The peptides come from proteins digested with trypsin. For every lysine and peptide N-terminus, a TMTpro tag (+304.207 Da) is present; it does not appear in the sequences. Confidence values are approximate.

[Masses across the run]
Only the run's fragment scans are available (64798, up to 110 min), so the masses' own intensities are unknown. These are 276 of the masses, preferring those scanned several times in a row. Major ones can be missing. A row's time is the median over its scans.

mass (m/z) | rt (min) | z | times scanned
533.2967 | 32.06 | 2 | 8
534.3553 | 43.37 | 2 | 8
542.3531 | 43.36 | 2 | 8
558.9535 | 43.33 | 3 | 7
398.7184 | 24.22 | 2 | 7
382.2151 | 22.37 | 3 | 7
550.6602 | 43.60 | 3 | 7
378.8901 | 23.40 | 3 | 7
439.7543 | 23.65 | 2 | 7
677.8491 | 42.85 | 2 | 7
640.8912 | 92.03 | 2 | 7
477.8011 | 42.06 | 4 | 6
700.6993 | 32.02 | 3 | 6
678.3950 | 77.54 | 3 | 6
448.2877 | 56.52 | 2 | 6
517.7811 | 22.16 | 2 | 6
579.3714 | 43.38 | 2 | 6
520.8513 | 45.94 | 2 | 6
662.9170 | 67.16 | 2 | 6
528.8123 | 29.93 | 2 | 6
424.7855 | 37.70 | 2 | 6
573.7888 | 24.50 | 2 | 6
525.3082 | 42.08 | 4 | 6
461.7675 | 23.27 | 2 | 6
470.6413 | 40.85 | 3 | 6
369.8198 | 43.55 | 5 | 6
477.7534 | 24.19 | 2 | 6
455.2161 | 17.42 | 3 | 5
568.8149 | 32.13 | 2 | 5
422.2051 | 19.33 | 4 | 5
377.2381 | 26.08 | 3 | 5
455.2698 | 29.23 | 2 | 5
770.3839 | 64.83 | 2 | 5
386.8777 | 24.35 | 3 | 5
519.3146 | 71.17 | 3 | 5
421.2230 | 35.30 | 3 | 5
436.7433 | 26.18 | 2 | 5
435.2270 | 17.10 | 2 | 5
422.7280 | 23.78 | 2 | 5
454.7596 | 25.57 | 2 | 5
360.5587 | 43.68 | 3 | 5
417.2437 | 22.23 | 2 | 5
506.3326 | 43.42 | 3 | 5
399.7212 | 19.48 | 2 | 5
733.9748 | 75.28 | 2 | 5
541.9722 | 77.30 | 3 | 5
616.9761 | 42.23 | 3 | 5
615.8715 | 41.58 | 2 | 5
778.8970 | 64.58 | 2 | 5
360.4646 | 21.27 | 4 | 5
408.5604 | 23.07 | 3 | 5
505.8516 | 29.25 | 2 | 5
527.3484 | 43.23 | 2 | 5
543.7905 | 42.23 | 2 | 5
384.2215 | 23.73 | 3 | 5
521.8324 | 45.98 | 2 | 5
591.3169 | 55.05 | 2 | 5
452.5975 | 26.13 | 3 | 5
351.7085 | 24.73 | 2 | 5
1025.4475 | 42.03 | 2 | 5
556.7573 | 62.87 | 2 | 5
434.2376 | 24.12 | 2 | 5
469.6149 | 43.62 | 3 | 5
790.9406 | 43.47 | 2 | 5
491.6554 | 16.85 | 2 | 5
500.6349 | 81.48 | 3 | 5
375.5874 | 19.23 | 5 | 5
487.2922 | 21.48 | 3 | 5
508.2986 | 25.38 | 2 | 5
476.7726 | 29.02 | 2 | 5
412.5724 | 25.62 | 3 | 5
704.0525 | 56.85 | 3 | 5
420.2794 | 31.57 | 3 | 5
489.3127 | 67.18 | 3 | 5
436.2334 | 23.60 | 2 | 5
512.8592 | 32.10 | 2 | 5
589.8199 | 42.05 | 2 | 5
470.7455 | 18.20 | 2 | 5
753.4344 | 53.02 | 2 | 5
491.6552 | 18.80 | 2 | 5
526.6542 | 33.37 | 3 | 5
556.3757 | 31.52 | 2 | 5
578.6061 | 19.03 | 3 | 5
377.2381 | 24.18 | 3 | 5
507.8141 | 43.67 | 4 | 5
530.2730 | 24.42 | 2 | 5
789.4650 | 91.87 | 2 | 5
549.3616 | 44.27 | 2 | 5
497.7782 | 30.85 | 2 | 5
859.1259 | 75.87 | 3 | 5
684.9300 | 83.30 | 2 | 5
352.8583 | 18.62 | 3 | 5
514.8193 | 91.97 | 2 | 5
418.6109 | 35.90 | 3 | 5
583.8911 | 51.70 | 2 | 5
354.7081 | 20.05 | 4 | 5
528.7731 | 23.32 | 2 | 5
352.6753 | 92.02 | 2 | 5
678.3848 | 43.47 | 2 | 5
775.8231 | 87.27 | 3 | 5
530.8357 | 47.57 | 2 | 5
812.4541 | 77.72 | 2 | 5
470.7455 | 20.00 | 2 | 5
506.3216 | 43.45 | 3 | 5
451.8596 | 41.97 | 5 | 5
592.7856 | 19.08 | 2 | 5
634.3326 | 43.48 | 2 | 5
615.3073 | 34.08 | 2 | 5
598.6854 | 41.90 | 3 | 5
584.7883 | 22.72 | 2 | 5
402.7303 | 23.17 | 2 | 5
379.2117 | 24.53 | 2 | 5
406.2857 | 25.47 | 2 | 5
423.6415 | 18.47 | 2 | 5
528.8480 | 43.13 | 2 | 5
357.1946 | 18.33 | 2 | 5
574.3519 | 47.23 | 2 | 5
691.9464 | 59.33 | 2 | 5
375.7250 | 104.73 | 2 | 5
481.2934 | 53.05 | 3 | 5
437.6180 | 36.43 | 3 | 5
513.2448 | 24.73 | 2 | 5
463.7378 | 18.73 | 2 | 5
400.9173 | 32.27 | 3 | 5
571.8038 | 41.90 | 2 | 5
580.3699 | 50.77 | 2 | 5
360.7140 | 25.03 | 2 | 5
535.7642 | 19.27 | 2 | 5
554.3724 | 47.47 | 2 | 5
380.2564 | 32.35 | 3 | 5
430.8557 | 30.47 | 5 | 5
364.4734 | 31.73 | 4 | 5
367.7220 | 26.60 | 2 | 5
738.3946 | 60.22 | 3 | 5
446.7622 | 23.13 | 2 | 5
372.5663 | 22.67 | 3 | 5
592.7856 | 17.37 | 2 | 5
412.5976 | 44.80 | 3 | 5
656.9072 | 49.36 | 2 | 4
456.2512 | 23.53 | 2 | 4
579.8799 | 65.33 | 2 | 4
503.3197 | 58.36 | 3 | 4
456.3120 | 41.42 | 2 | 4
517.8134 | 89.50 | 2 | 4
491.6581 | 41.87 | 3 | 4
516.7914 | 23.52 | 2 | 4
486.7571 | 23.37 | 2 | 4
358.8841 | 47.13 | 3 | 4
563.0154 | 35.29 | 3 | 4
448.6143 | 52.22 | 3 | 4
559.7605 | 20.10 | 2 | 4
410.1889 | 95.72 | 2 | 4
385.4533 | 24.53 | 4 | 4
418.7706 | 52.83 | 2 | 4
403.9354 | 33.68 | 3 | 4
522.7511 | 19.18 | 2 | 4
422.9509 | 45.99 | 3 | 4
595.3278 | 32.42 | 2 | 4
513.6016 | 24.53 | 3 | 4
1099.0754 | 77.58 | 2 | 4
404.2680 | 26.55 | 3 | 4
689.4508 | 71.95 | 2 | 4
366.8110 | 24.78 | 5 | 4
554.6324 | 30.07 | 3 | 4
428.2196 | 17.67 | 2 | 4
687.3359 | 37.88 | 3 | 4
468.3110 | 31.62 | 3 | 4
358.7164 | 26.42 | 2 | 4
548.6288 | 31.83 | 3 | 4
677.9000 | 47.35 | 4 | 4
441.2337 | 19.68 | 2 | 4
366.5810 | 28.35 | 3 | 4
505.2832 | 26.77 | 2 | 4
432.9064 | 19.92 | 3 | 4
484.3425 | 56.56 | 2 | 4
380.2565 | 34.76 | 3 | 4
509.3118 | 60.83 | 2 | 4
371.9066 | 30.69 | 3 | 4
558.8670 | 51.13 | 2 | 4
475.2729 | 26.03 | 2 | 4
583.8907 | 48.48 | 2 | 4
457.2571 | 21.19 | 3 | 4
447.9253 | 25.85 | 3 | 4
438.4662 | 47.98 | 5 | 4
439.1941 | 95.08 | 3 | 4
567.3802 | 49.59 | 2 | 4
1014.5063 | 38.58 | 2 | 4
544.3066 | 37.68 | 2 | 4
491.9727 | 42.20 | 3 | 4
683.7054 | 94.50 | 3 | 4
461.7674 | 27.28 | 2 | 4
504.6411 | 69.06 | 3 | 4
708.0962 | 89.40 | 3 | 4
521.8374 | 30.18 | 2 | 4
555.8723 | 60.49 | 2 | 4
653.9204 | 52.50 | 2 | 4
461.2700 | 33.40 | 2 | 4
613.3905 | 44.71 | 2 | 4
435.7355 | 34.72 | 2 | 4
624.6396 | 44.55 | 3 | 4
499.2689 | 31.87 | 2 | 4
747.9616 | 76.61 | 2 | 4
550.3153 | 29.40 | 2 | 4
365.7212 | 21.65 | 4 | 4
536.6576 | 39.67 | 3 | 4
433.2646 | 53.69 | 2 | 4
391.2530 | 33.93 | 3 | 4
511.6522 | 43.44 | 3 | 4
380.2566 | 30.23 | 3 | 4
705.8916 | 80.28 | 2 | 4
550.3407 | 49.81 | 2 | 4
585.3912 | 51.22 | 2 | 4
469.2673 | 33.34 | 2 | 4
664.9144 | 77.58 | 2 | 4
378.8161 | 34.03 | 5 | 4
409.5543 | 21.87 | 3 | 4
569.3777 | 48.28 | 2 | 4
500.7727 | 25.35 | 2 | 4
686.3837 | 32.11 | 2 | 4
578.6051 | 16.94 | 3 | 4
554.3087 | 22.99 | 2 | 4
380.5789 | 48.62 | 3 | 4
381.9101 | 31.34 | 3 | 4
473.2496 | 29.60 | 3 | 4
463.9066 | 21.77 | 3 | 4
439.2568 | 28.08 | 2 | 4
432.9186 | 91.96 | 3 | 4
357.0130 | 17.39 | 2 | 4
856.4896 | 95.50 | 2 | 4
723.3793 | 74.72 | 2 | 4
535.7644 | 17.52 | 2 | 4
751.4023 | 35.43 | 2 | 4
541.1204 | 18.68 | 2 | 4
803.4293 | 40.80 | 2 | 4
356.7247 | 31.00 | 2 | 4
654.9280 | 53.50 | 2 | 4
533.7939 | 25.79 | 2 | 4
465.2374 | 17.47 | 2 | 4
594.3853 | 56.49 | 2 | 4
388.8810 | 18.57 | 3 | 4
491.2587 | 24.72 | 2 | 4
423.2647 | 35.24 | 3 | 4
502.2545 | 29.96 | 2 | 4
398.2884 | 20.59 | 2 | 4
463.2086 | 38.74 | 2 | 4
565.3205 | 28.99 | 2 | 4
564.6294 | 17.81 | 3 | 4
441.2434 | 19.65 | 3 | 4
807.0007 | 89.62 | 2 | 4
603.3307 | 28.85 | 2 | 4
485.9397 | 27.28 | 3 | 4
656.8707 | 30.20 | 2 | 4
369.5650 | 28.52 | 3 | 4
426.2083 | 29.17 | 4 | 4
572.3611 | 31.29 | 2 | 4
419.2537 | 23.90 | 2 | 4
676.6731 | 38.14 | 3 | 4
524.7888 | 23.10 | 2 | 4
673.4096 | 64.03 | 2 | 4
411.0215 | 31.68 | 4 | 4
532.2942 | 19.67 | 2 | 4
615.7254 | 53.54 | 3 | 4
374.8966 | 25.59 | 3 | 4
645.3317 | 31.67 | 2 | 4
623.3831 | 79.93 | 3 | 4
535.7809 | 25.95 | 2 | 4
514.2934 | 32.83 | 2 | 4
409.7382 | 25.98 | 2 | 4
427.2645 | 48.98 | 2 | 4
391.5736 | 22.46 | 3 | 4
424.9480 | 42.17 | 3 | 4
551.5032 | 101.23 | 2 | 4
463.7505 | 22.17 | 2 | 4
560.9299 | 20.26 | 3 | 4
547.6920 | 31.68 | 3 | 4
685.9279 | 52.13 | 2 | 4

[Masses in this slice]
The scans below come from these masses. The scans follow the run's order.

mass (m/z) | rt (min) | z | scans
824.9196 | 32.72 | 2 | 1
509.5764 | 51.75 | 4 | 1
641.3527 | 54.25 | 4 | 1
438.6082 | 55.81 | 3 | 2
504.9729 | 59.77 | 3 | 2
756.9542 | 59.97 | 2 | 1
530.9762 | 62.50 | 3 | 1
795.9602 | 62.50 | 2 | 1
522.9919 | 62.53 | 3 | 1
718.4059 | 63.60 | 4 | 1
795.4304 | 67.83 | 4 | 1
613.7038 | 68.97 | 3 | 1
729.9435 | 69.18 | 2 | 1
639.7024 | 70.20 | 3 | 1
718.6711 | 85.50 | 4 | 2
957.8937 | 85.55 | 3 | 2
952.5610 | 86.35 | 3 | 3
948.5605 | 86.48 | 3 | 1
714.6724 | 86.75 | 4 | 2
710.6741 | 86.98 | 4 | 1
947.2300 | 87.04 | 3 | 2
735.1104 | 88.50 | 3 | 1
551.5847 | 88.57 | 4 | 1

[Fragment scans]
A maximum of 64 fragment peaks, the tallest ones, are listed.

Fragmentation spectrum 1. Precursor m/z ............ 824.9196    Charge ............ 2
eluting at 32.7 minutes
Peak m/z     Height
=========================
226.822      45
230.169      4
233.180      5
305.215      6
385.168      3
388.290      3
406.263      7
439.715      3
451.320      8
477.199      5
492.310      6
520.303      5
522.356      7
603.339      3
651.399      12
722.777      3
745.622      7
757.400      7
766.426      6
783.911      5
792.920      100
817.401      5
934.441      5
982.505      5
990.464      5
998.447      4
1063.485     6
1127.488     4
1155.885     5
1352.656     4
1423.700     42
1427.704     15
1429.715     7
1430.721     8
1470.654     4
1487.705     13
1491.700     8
Fragment annotation: {"451.320": "y1 +K", "522.356": "y2 +A", "651.399": "y3 +E", "766.426": "y4 +D", "982.505": "y6 +SE", "406.263": "b1 +T", "520.303": "b2 +N", "998.447": "b6", "1127.488": "b7 +E", "603.339": "b3-CH4SO", "934.441": "b6-CH4SO", "1063.485": "b7-CH4SO", "492.310": "a2", "792.920": "precursor-CH4SO++", "305.215": "tag ion"}
Ranking:
  TNM(ox)SEDEAK	99%

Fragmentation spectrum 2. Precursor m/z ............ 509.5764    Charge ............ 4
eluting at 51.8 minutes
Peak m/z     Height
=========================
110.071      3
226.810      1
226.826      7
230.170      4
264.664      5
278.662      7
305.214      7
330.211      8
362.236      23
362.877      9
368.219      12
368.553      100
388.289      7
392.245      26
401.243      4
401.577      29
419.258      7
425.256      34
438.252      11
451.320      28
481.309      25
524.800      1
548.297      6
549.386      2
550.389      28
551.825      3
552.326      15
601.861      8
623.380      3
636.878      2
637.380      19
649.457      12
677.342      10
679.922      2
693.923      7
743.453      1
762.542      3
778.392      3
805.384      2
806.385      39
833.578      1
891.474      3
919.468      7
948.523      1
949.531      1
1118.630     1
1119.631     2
Fragment annotation: {"451.320": "y1 +K", "550.389": "y2 +V", "649.457": "y3 +V", "762.542": "y4 +I", "833.578": "y5 +A", "419.258": "b1 +N", "278.662": "b2++ +H", "330.211": "b3+++ +K", "552.326": "b4++ +D", "368.553": "b4+++", "601.861": "b5++ +V", "401.577": "b5+++", "637.380": "b6++ +A", "425.256": "b6+++", "693.923": "b7++ +I", "743.453": "b8++ +V", "110.071": "imm H", "305.214": "tag ion"}
Ranking:
  NHKDVAIVVK	99%

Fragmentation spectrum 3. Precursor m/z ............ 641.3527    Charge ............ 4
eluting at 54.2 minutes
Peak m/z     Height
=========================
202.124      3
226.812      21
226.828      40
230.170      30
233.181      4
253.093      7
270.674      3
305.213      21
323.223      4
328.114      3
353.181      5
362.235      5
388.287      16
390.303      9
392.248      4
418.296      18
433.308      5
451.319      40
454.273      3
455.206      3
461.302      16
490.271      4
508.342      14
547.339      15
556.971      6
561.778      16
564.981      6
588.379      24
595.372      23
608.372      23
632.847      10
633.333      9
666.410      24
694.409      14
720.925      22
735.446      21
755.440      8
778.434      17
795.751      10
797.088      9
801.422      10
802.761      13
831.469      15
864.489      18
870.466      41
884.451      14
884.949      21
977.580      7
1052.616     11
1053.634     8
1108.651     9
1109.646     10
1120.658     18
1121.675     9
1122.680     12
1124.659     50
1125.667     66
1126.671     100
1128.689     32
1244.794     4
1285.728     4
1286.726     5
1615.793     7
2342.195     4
Fragment annotation: {"451.319": "y1 +K", "508.342": "y2 +G", "595.372": "y3 +S", "666.410": "y4 +A", "720.925": "y9++", "778.434": "y10++ +D", "564.981": "y11+++ +H", "362.235": "b1 +G", "461.302": "b2 +V", "608.372": "b3 +F", "755.440": "b4 +F", "870.466": "b5 +D", "561.778": "b7++ +HD", "556.971": "b10+++ +GGK", "433.308": "a2", "305.213": "tag ion"}
Ranking:
  GVFFDHDGGKNNASGK	99%

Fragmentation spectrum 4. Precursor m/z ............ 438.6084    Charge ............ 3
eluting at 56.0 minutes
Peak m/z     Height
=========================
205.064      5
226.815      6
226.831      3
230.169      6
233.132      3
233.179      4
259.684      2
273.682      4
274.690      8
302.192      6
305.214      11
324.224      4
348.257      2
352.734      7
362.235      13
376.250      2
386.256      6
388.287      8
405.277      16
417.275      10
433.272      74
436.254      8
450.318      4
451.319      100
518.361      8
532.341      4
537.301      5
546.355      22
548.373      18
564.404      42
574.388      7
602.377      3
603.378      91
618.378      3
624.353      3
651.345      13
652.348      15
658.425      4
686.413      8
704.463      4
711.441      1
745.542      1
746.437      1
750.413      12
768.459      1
Fragment annotation: {"451.319": "y1 +K", "564.404": "y2 +L", "711.441": "y3 +M(ox)", "768.459": "y4 +G", "362.235": "b1 +G", "433.272": "b2 +A", "546.355": "b3 +I", "603.378": "b4 +G", "750.413": "b5 +M(ox)", "704.463": "y4-CH4SO", "686.413": "b5-CH4SO", "405.277": "a2", "518.361": "a3", "417.275": "precursor-CH4SO+++", "205.064": "GM(ox) internal", "305.214": "tag ion"}
Ranking:
  GAIGM(ox)LK	75%
  GALGM(ox)LK	25%
The sequence fits with Ile and with Leu.

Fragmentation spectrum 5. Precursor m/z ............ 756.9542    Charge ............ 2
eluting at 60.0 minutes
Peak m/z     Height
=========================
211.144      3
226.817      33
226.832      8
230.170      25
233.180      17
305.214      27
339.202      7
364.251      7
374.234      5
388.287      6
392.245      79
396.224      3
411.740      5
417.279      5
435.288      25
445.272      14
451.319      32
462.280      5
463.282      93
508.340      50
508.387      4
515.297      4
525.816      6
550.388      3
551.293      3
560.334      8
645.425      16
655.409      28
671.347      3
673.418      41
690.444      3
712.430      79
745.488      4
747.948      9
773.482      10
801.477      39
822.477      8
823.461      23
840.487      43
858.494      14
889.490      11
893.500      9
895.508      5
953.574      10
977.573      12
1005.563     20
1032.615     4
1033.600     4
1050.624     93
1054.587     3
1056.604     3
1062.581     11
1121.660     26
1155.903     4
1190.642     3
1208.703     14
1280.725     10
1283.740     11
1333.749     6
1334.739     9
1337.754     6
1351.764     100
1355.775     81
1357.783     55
Fragment annotation: {"451.319": "y1 +K", "508.340": "y2 +G", "655.409": "y3 +F", "712.430": "y4 +G", "840.487": "y5 +Q", "953.574": "y6 +I", "1050.624": "y7 +P", "525.816": "y7++", "1121.660": "y8 +A", "392.245": "b1 +S", "463.282": "b2 +A", "560.334": "b3 +P", "673.418": "b4 +I", "801.477": "b5 +Q", "858.494": "b6 +G", "1005.563": "b7 +F", "1062.581": "b8 +G", "823.461": "y5-NH3", "1033.600": "y7-NH3", "445.272": "b2-H2O", "364.251": "a1", "435.288": "a2", "645.425": "a4", "773.482": "a5", "977.573": "a7", "747.948": "precursor-H2O++", "211.144": "PI internal", "339.202": "PIQ internal", "396.224": "PIQG internal", "305.214": "tag ion"}
Ranking:
  SAPIQGFGK	99%

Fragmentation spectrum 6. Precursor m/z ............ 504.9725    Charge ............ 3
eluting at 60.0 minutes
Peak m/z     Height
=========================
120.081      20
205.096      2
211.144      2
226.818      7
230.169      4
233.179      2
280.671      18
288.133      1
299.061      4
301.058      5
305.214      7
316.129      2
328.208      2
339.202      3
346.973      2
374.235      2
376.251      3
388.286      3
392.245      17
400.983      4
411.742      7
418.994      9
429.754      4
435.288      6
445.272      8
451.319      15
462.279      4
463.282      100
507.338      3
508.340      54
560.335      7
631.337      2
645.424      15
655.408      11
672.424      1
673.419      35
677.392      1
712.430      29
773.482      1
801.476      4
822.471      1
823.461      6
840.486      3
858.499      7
The same neutral mass as scan 5, at another charge and at about the same time. Shared peaks include scan 5's b4, b5, b6, y1, y2, y3, y4 and y5.
Fragment annotation: {"451.319": "y1 +K", "508.340": "y2 +G", "655.408": "y3 +F", "328.208": "y3++", "712.430": "y4 +G", "840.486": "y5 +Q", "392.245": "b1 +S", "463.282": "b2 +A", "560.335": "b3 +P", "673.419": "b4 +I", "801.476": "b5 +Q", "858.499": "b6 +G", "823.461": "y5-NH3", "445.272": "b2-H2O", "435.288": "a2", "645.424": "a4", "773.482": "a5", "205.096": "GF internal", "211.144": "PI internal", "339.202": "PIQ internal", "120.081": "imm F", "305.214": "tag ion"}
Ranking:
  SAPIQGFGK	99%

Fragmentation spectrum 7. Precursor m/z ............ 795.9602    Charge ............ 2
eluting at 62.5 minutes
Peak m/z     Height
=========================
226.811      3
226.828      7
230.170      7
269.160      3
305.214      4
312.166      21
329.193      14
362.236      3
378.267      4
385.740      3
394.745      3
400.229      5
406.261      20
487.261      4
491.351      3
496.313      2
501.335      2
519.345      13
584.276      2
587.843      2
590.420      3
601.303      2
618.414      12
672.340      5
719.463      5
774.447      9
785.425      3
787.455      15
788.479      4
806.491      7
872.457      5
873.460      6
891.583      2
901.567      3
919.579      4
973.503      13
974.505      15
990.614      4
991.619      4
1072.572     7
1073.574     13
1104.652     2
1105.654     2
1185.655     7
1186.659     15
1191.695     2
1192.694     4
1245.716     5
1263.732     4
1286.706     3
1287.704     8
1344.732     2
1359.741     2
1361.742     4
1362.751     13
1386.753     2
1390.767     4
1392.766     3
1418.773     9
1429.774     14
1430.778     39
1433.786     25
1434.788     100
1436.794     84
Fragment annotation: {"329.193": "y3 +PGR", "400.229": "y4 +A", "487.261": "y5 +S", "601.303": "y6 +N", "672.340": "y7 +A", "785.425": "y8 +I", "872.457": "y9 +S", "973.503": "y10 +T", "1072.572": "y11 +V", "1185.655": "y12 +L", "406.261": "b1 +T", "519.345": "b2 +L", "618.414": "b3 +V", "719.463": "b4 +T", "806.491": "b5 +S", "919.579": "b6 +I", "990.614": "b7 +A", "1104.652": "b8 +N", "1191.695": "b9 +S", "312.166": "y3-NH3", "584.276": "y6-NH3", "501.335": "b2-H2O", "788.479": "b5-H2O", "901.567": "b6-H2O", "378.267": "a1", "491.351": "a2", "590.420": "a3", "891.583": "a6", "305.214": "tag ion", "873.460": "y9 isotope", "974.505": "y10 isotope", "991.619": "b7 isotope", "1105.654": "b8 isotope"}
Ranking:
  TLVTSIANSAPGR	99%

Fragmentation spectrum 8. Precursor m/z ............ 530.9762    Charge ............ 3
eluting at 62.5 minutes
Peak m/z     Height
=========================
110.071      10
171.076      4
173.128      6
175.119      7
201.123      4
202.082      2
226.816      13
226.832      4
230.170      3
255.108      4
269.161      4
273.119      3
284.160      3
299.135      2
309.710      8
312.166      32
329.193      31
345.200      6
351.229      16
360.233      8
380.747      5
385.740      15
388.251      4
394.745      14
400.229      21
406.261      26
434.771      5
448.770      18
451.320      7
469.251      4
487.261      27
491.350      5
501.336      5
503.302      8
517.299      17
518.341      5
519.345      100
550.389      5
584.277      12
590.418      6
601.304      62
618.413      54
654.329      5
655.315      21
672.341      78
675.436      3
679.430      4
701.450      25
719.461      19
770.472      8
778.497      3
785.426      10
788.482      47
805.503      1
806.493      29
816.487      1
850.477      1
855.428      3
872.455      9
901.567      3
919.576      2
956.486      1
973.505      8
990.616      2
Same neutral mass as scan 7, at another charge and at about the same time. Shared peaks include that scan's y3, y4, y5, y6, y7, y8, y9 and y10.
Fragment annotation: {"175.119": "y1 +R", "329.193": "y3 +PG", "400.229": "y4 +A", "487.261": "y5 +S", "601.304": "y6 +N", "672.341": "y7 +A", "785.426": "y8 +I", "872.455": "y9 +S", "973.505": "y10 +T", "406.261": "b1 +T", "519.345": "b2 +L", "618.413": "b3 +V", "719.461": "b4 +T", "806.493": "b5 +S", "919.576": "b6 +I", "990.616": "b7 +A", "312.166": "y3-NH3", "469.251": "y5-H2O", "584.277": "y6-NH3", "654.329": "y7-H2O", "655.315": "y7-NH3", "855.428": "y9-NH3", "956.486": "y10-NH3", "501.336": "b2-H2O", "701.450": "b4-H2O", "788.482": "b5-H2O", "901.567": "b6-H2O", "491.350": "a2", "590.418": "a3", "778.497": "a5", "173.128": "VT-CO internal", "201.123": "VT internal", "202.082": "NS internal", "255.108": "ANS-H2O internal", "273.119": "ANS internal"}
Ranking:
  TLVTSIANSAPGR	99%

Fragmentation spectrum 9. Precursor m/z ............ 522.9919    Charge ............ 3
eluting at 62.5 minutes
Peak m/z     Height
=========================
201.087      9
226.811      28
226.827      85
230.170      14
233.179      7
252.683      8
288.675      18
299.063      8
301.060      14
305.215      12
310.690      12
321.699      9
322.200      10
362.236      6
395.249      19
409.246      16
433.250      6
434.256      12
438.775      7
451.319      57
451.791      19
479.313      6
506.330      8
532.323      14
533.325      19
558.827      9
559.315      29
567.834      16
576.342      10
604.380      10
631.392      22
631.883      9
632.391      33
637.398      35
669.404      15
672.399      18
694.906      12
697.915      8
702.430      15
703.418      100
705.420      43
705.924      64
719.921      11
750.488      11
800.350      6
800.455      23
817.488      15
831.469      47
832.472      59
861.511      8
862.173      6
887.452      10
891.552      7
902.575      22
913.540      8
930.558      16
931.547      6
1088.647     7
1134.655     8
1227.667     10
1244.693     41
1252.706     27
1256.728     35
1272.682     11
Fragment annotation: {"451.319": "y1 +K", "637.398": "y2 +W", "750.488": "y3 +I", "576.342": "b2 +RD", "288.675": "b2++", "817.488": "b4 +LQ", "409.246": "b4++", "558.827": "b6++ +IW", "310.690": "y2-NH3++", "861.511": "y4-NH3", "1088.647": "y6-H2O", "559.315": "b2-NH3", "672.399": "b3-NH3", "800.455": "b4-NH3", "913.540": "b5-NH3", "305.215": "tag ion"}
Ranking:
  RDLQIWK	65%
  something unlisted	35%

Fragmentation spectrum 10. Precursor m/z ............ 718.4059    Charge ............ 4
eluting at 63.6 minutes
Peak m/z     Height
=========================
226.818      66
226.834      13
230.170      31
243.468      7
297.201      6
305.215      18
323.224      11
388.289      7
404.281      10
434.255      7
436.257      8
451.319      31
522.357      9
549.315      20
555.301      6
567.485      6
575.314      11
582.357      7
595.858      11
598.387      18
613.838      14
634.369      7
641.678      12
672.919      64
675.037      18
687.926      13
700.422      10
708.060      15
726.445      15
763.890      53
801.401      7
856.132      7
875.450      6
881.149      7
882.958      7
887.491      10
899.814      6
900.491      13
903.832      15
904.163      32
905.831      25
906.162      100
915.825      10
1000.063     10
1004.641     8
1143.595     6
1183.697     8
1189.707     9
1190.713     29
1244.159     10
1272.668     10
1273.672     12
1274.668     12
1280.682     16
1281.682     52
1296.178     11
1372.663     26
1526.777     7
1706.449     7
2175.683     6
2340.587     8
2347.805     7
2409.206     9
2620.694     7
Fragment annotation: {"451.319": "y1 +K", "598.387": "y2 +F", "726.445": "y3 +Q", "672.919": "y5++ +WK", "887.491": "y10++", "436.257": "b1 +M", "549.315": "b4++ +NKD", "613.838": "b5++ +E", "1526.777": "b9", "763.890": "b9++", "1280.682": "b6-NH3", "305.215": "tag ion"}
Ranking:
  MNKDEAGGN(deam)WKQFK	90%

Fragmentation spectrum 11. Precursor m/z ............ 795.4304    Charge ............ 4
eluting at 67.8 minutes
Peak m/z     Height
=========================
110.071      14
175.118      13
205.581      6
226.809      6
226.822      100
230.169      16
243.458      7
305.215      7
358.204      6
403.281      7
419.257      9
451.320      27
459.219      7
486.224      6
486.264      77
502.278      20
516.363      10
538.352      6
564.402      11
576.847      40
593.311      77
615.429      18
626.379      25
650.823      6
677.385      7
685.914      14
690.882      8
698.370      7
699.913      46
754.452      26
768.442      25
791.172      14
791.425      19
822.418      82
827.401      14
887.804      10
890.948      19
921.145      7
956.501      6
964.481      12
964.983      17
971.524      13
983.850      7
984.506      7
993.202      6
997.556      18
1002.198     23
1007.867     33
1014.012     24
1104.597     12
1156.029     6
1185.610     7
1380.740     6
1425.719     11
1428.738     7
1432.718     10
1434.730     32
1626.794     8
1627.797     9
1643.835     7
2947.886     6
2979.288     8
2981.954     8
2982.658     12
Fragment annotation: {"175.118": "y1 +R", "502.278": "y4 +PVM", "358.204": "y6++ +GR", "971.524": "y8 +QQ", "486.264": "y8++", "1185.610": "y10 +VD", "593.311": "y10++", "650.823": "y11++ +D", "1643.835": "y14 +PVF", "822.418": "y14++", "890.948": "y15++ +H", "964.481": "y16++ +F", "1014.012": "y17++ +V", "887.804": "y20+++ +SKD", "1380.740": "y21++ +V", "419.257": "b1 +N", "576.847": "b5++", "626.379": "b6++ +V", "699.913": "b7++ +F", "768.442": "b8++ +H", "997.556": "b12++", "1104.597": "b14++ +VD", "1002.198": "b21+++", "698.370": "y6-NH3", "1626.794": "y14-NH3", "791.172": "precursor-NH3++++", "459.219": "PVFD internal", "110.071": "imm H", "305.215": "tag ion", "791.425": "precursor-NH3++++ isotope", "964.983": "y16++ isotope", "1627.797": "y14-NH3 isotope"}
Ranking:
  NVSKDVFHPVFDVDQQGRPVMR	99%

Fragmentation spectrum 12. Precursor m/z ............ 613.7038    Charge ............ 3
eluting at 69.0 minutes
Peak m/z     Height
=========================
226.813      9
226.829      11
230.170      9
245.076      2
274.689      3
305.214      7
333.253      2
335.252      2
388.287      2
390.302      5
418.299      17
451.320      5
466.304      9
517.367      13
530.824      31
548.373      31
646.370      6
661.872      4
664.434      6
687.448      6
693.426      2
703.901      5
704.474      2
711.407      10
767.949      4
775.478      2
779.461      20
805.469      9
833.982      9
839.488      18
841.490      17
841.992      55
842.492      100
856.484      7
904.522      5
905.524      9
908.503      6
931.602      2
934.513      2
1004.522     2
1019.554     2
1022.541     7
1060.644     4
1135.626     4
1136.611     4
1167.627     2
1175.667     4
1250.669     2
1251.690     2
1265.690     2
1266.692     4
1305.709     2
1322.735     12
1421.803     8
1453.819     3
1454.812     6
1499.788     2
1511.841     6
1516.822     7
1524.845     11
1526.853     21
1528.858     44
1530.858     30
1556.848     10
Fragment annotation: {"451.320": "y1 +K", "548.373": "y2 +P", "274.689": "y2++", "704.474": "y3 +R", "931.602": "y5 +NL", "466.304": "y5++", "1060.644": "y6 +E", "530.824": "y6++", "1175.667": "y7 +D", "1322.735": "y8 +F", "661.872": "y8++", "1421.803": "y9 +V", "711.407": "y9++", "418.299": "b1 +L", "517.367": "b2 +V", "664.434": "b3 +F", "779.461": "b4 +D", "908.503": "b5 +E", "1022.541": "b6 +N", "1135.626": "b7 +L", "646.370": "b8++ +R", "687.448": "y3-NH3", "1305.709": "y8-NH3", "390.302": "a1", "305.214": "tag ion"}
Ranking:
  LVFDENLRPK	99%

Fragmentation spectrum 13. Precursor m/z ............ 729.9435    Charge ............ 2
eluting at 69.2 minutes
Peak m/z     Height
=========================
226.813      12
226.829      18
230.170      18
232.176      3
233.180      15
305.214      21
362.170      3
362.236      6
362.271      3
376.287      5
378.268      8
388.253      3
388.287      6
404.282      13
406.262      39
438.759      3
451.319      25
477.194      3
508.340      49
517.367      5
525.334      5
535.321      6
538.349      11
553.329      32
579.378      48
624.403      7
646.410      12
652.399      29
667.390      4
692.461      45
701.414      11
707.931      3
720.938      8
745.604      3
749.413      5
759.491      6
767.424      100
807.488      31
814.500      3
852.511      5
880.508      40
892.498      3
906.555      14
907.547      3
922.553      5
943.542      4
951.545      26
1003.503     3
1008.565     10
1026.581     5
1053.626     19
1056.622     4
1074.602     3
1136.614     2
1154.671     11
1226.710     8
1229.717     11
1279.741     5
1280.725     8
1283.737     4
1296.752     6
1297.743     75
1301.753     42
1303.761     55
Fragment annotation: {"451.319": "y1 +K", "508.340": "y2 +G", "579.378": "y3 +A", "692.461": "y4 +I", "807.488": "y5 +D", "906.555": "y6 +V", "1053.626": "y7 +F", "406.262": "b1 +T", "553.329": "b2 +F", "652.399": "b3 +V", "767.424": "b4 +D", "880.508": "b5 +I", "951.545": "b6 +A", "1008.565": "b7 +G", "535.321": "b2-H2O", "749.413": "b4-H2O", "378.268": "a1", "525.334": "a2", "624.403": "a3", "852.511": "a5", "720.938": "precursor-H2O++", "362.170": "FVD internal", "305.214": "tag ion"}
Ranking:
  TFVDIAGK	99%

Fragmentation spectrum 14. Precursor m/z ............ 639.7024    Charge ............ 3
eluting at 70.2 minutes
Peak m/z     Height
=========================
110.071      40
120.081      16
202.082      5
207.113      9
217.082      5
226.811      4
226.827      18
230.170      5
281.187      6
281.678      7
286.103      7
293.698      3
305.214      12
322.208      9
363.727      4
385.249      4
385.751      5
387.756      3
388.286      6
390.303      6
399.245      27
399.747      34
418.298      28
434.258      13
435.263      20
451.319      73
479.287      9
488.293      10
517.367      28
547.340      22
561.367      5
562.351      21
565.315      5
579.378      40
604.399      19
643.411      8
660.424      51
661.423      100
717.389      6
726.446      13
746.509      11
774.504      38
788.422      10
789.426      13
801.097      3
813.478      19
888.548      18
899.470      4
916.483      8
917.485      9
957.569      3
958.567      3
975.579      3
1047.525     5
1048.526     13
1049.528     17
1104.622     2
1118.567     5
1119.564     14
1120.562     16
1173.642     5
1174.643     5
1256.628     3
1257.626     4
Fragment annotation: {"451.319": "y1 +K", "579.378": "y2 +Q", "726.446": "y3 +F", "363.727": "y3++", "813.478": "y4 +S", "418.298": "b1 +L", "517.367": "b2 +V", "604.399": "b3 +S", "661.423": "b4 +G", "774.504": "b5 +L", "888.548": "b6 +N", "975.579": "b7 +S", "1104.622": "b8 +E", "561.367": "y2-H2O", "562.351": "y2-NH3", "281.678": "y2-NH3++", "643.411": "b4-H2O", "957.569": "b7-H2O", "1173.642": "b9-H2O", "390.303": "a1", "746.509": "a5", "202.082": "NS internal", "217.082": "SE internal", "120.081": "imm F", "305.214": "tag ion", "958.567": "b7-H2O isotope", "1174.643": "b9-H2O isotope"}
Ranking:
  LVSGLNSESFQK	99%
Probably co-isolated: EILHAMQAQITAER [z=3] - b2 547.340, b3 660.424, y6 717.389, y7 788.422, y8 916.483, y9 1047.525, y10 1118.567

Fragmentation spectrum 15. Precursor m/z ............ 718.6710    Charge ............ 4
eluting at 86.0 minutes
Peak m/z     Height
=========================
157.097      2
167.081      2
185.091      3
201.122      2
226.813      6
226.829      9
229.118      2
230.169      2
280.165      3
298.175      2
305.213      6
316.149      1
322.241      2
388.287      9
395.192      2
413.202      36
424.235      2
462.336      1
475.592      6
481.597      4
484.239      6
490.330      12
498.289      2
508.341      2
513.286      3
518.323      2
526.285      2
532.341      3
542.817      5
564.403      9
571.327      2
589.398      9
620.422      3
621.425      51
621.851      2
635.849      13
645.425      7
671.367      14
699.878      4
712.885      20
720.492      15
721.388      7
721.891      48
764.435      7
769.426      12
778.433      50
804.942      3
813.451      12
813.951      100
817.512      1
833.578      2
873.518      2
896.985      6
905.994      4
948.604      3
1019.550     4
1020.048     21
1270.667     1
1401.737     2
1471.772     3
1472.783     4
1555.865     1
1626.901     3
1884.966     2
Fragment annotation: {"564.403": "y2 +KI", "621.425": "y3 +G", "720.492": "y4 +V", "833.578": "y5 +L", "948.604": "y6 +D", "542.817": "b3++ +W(diox)KE", "571.327": "b4++ +G", "635.849": "b5++ +E", "671.367": "b6++ +A", "721.891": "b7++ +T", "1555.865": "b8 +L", "778.433": "b8++", "1626.901": "b9 +A", "813.951": "b9++", "905.994": "b11++ +PS", "1020.048": "b13++ +LD", "712.885": "b7-H2O++", "769.426": "b8-H2O++", "804.942": "b9-H2O++", "896.985": "b11-H2O++", "157.097": "VG internal", "167.081": "PS-H2O internal", "185.091": "PS internal", "201.122": "SL internal", "229.118": "LD internal", "280.165": "PSL-H2O internal", "298.175": "PSL internal", "316.149": "SLD internal", "413.202": "PSLD internal", "462.336": "GK-CO internal", "490.330": "GK internal", "526.285": "PSLDL internal", "589.398": "VGK internal", "305.213": "tag ion"}
Ranking:
  W(diox)KEGEATLAPSLDLVGKI	90%

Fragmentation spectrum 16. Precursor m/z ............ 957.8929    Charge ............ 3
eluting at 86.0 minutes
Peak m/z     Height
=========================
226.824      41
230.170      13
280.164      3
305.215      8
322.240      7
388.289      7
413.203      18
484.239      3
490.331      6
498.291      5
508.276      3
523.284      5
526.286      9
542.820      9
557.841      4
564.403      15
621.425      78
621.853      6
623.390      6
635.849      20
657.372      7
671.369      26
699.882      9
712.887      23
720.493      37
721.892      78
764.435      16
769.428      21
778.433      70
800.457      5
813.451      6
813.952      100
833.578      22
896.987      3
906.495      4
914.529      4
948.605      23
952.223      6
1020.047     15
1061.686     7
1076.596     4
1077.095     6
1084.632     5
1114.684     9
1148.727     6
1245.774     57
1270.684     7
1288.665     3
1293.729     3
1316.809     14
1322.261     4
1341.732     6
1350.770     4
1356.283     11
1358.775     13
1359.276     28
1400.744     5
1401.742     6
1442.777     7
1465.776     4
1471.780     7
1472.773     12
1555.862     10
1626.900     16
Same neutral mass as scan 15, in a different charge state and at about the same time. Shared peaks include scan 15's b9, b9++, b13++, y2, y3, y4, y5 and y6.
Fragment annotation: {"564.403": "y2 +KI", "621.425": "y3 +G", "720.493": "y4 +V", "833.578": "y5 +L", "948.605": "y6 +D", "1061.686": "y7 +L", "1148.727": "y8 +S", "1245.774": "y9 +P", "623.390": "y9++", "1316.809": "y10 +A", "523.284": "b1 +W(diox)", "1084.632": "b3 +KE", "542.820": "b3++", "1270.684": "b5 +GE", "635.849": "b5++", "1341.732": "b6 +A", "671.369": "b6++", "1442.777": "b7 +T", "721.892": "b7++", "1555.862": "b8 +L", "778.433": "b8++", "1626.900": "b9 +A", "813.952": "b9++", "1020.047": "b13++", "1076.596": "b14++ +L", "712.887": "b7-H2O++", "769.428": "b8-H2O++", "896.987": "b11-H2O++", "952.223": "precursor-NH3+++", "413.203": "PSLD internal", "490.331": "GK internal", "526.286": "PSLDL internal", "305.215": "tag ion", "1077.095": "b14++ isotope"}
Ranking:
  W(diox)KEGEATLAPSLDLVGKI	90%

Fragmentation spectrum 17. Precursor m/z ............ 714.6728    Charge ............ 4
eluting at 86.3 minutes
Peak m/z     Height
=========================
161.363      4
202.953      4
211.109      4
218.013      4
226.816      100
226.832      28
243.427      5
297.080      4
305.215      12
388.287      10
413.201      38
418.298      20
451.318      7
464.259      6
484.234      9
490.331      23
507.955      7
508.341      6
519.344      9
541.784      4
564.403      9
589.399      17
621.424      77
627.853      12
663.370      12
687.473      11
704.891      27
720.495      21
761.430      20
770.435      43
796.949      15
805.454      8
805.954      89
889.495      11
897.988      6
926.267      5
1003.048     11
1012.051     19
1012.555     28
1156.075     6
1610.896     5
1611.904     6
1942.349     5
Relative to scan 15, this peptide measures about 15.99 Da lighter. Shared peaks include scan 15's y2, y3 and y4. Moved by the same mass, divided by the ion's charge: scan 15's b5++ to 627.853, b6++ to 663.370, b8++ to 770.435, b9 to 1610.896, b9++ to 805.954.
Fragment annotation: {"564.403": "y2 +KI", "621.424": "y3 +G", "720.495": "y4 +V", "627.853": "b5++", "663.370": "b6++ +A", "770.435": "b8++ +TL", "1610.896": "b9 +A", "805.954": "b9++", "897.988": "b11++ +PS", "1012.051": "b13++ +LD", "704.891": "b7-H2O++", "761.430": "b8-H2O++", "796.949": "b9-H2O++", "1003.048": "b13-H2O++", "413.201": "PSLD internal", "490.331": "GK internal", "589.399": "VGK internal", "305.215": "tag ion", "1012.555": "b13++ isotope", "1611.904": "b9 isotope"}
Ranking:
  W(ox)KEGEATLAPSLDLVGKI	70%
  something unlisted	30%

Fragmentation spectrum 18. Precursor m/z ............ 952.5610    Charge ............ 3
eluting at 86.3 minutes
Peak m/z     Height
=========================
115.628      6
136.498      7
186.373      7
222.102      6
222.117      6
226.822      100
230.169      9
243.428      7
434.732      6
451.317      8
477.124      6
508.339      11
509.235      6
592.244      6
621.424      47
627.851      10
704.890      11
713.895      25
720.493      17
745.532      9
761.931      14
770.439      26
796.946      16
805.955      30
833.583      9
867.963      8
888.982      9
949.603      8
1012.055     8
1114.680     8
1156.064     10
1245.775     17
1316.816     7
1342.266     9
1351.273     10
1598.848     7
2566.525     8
Fragment annotation: {"621.424": "y3 +GKI", "720.493": "y4 +V", "833.583": "y5 +L", "1245.775": "y9", "1316.816": "y10 +A", "627.851": "b5++", "713.895": "b7++ +AT", "770.439": "b8++ +L", "805.955": "b9++ +A", "1012.055": "b13++", "704.890": "b7-H2O++", "761.931": "b8-NH3++", "796.946": "b9-H2O++"}
Ranking:
  W(ox)KEGEATLAPSLDLVGKI	35%
  something unlisted	65%

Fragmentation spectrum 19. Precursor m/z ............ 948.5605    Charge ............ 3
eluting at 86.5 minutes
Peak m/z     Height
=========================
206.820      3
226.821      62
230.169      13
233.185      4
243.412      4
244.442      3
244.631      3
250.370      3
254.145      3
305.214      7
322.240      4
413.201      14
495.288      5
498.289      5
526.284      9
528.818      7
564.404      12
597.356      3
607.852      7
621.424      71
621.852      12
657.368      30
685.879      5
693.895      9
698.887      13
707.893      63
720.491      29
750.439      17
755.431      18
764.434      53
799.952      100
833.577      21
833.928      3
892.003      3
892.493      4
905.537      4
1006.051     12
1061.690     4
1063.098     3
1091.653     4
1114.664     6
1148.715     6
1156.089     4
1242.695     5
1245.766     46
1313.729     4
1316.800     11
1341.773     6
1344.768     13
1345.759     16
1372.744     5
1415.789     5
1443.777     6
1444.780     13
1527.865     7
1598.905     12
Against scan 15, the neutral mass is about 28.00 Da lighter. Shared peaks include that scan's y2, y3, y4 and y5. Moved by the same mass, divided by the ion's charge: scan 15's b3++ to 528.818, b5++ to 621.852, b6++ to 657.368, b7++ to 707.893, b8 to 1527.865.
Fragment annotation: {"564.404": "y2 +KI", "621.424": "y3 +G", "720.491": "y4 +V", "833.577": "y5 +L", "1061.690": "y7 +LD", "1148.715": "y8 +S", "1245.766": "y9 +P", "1316.800": "y10 +A", "495.288": "b1 +W(kyn)", "528.818": "b3++ +KE", "1242.695": "b5 +GE", "621.852": "b5++", "1313.729": "b6 +A", "657.368": "b6++", "707.893": "b7++ +T", "1527.865": "b8 +L", "764.434": "b8++", "1598.905": "b9 +A", "799.952": "b9++", "892.003": "b11++ +PS", "1006.051": "b13++ +LD", "698.887": "b7-H2O++", "755.431": "b8-H2O++", "413.201": "PSLD internal", "526.284": "PSLDL internal", "305.214": "tag ion"}
Ranking:
  W(kyn)KEGEATLAPSLDLVGKI	90%

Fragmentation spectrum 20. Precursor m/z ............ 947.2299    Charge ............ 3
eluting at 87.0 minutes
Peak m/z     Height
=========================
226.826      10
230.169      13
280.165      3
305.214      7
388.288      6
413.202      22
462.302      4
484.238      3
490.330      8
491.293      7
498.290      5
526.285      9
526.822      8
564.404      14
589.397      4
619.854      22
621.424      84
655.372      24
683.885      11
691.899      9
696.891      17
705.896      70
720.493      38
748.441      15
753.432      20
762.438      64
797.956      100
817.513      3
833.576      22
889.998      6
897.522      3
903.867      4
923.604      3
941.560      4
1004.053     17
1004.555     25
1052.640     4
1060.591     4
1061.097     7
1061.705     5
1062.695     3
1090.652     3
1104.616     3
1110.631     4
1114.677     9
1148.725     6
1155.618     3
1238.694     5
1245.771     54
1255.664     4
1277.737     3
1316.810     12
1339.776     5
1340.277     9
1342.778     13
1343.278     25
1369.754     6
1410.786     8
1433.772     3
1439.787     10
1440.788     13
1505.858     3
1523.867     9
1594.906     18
Relative to scan 19, this peptide measures about 3.99 Da lighter. Recurring here: that scan's y2, y3, y4, y5, y8, y9 and y10. Shifted by that mass, divided by the ion's charge: that scan's b1 to 491.293, b3++ to 526.822, b5 to 1238.694, b5++ to 619.854, b6++ to 655.372.
Fragment annotation: {"564.404": "y2 +KI", "621.424": "y3 +G", "720.493": "y4 +V", "833.576": "y5 +L", "1148.725": "y8 +SLD", "1245.771": "y9 +P", "1316.810": "y10 +A", "491.293": "b1 +W", "462.302": "b2++ +K", "1052.640": "b3 +E", "526.822": "b3++", "1238.694": "b5 +GE", "619.854": "b5++", "655.372": "b6++ +A", "1410.786": "b7 +T", "705.896": "b7++", "1523.867": "b8 +L", "762.438": "b8++", "1594.906": "b9 +A", "797.956": "b9++", "889.998": "b11++ +PS", "1004.053": "b13++ +LD", "1060.591": "b14++ +L", "696.891": "b7-H2O++", "1505.858": "b8-H2O", "753.432": "b8-H2O++", "941.560": "precursor-NH3+++", "413.202": "PSLD internal", "490.330": "GK internal", "526.285": "PSLDL internal", "589.397": "VGK internal", "305.214": "tag ion", "1004.555": "b13++ isotope", "1061.097": "b14++ isotope"}
Ranking:
  WKEGEATLAPSLDLVGKI	99%

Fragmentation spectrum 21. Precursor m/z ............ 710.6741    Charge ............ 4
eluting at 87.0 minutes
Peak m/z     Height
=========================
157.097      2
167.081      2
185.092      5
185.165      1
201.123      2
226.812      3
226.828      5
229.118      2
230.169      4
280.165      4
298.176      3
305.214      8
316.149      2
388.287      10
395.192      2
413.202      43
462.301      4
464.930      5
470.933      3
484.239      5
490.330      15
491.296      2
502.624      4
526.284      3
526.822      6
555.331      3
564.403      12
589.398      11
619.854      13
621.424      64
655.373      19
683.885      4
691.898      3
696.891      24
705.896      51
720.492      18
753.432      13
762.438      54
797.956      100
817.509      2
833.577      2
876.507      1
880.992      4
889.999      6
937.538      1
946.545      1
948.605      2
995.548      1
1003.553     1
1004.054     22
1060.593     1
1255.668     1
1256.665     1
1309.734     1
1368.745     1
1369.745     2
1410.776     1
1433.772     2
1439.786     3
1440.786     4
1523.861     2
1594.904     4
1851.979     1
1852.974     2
Same neutral mass as scan 20, in a different charge state and at about the same time. Shared peaks include scan 20's b9++, b11++, b13++, b14++, y2, y3, y4 and y5.
Fragment annotation: {"564.403": "y2 +KI", "621.424": "y3 +G", "720.492": "y4 +V", "833.577": "y5 +L", "948.605": "y6 +D", "491.296": "b1 +W", "462.301": "b2++ +K", "526.822": "b3++ +E", "555.331": "b4++ +G", "619.854": "b5++ +E", "1309.734": "b6 +A", "655.373": "b6++", "1410.776": "b7 +T", "705.896": "b7++", "1523.861": "b8 +L", "762.438": "b8++", "1594.904": "b9 +A", "797.956": "b9++", "889.999": "b11++ +PS", "946.545": "b12++ +L", "1004.054": "b13++ +D", "1060.593": "b14++ +L", "696.891": "b7-H2O++", "753.432": "b8-H2O++", "880.992": "b11-H2O++", "937.538": "b12-H2O++", "995.548": "b13-NH3++", "157.097": "VG internal", "167.081": "PS-H2O internal", "185.092": "PS internal", "201.123": "SL internal", "229.118": "LD internal", "280.165": "PSL-H2O internal", "298.176": "PSL internal", "316.149": "SLD internal", "413.202": "PSLD internal", "490.330": "GK internal", "526.284": "PSLDL internal", "589.398": "VGK internal", "305.214": "tag ion"}
Ranking:
  WKEGEATLAPSLDLVGKI	99%

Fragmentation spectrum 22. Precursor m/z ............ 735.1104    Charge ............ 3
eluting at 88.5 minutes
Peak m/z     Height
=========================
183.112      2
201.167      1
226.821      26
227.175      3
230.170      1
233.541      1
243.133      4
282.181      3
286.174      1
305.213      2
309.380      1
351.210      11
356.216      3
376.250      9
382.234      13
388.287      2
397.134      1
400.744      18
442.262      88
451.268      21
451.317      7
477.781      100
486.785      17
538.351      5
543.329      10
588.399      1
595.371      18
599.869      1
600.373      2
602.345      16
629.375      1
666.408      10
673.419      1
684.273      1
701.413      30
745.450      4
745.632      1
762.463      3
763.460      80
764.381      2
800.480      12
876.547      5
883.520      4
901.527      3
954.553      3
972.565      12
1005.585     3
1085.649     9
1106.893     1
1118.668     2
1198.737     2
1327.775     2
Fragment annotation: {"451.317": "y1 +K", "538.351": "y2 +S", "595.371": "y3 +G", "666.408": "y4 +A", "763.460": "y5 +P", "382.234": "y5++", "876.547": "y6 +I", "1005.585": "y7 +E", "1118.668": "y8 +I", "376.250": "b1 +A", "602.345": "b3 +PE", "701.413": "b4 +V", "800.480": "b5 +V", "901.527": "b6 +T", "972.565": "b7 +A", "1085.649": "b8 +L", "1198.737": "b9 +I", "1327.775": "b10 +E", "745.450": "y5-H2O", "883.520": "b6-H2O", "954.553": "b7-H2O", "673.419": "a4", "227.175": "LI internal", "243.133": "IE internal", "282.181": "IPA internal", "286.174": "TAL internal", "356.216": "LIE internal", "305.213": "tag ion"}
Ranking:
  APEVVTALIEIPAGSK	99%

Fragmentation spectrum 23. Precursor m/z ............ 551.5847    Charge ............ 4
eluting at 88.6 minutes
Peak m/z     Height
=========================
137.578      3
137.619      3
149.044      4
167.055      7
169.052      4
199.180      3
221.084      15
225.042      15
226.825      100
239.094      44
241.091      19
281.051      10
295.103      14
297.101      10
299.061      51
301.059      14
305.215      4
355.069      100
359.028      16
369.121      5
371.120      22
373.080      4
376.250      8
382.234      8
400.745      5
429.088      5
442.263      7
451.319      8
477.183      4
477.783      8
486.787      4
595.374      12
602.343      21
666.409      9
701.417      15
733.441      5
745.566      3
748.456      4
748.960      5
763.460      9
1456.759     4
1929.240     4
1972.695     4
The same neutral mass as scan 22, at another charge and at about the same time. Shared peaks include scan 22's b1, b3, b4, y1, y3, y4, y5 and y5++.
Fragment annotation: {"451.319": "y1 +K", "595.374": "y3 +GS", "666.409": "y4 +A", "763.460": "y5 +P", "382.234": "y5++", "376.250": "b1 +A", "602.343": "b3 +PE", "701.417": "b4 +V", "305.215": "tag ion"}
Ranking:
  APEVVTALIEIPAGSK	90%

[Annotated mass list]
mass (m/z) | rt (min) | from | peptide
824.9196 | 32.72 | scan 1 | TNM(ox)SEDEAK
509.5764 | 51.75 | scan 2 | NHKDVAIVVK
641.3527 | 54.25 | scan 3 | GVFFDHDGGKNNASGK
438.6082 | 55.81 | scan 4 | GAIGM(ox)LK (I or L uncertain)
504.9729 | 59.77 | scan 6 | SAPIQGFGK
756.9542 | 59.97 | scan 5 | SAPIQGFGK
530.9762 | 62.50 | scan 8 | TLVTSIANSAPGR
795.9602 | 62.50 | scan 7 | TLVTSIANSAPGR
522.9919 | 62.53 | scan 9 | RDLQIWK (uncertain)
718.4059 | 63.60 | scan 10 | MNKDEAGGN(deam)WKQFK
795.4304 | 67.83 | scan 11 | NVSKDVFHPVFDVDQQGRPVMR
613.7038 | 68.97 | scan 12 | LVFDENLRPK
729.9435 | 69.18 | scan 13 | TFVDIAGK
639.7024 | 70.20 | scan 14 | LVSGLNSESFQK
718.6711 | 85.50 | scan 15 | W(diox)KEGEATLAPSLDLVGKI
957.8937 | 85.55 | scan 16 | W(diox)KEGEATLAPSLDLVGKI
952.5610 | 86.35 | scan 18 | W(ox)KEGEATLAPSLDLVGKI (only a guess)
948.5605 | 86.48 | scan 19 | W(kyn)KEGEATLAPSLDLVGKI
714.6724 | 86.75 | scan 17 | W(ox)KEGEATLAPSLDLVGKI (uncertain)
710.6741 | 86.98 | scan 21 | WKEGEATLAPSLDLVGKI
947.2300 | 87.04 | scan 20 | WKEGEATLAPSLDLVGKI
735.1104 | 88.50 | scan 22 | APEVVTALIEIPAGSK
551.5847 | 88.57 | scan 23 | APEVVTALIEIPAGSK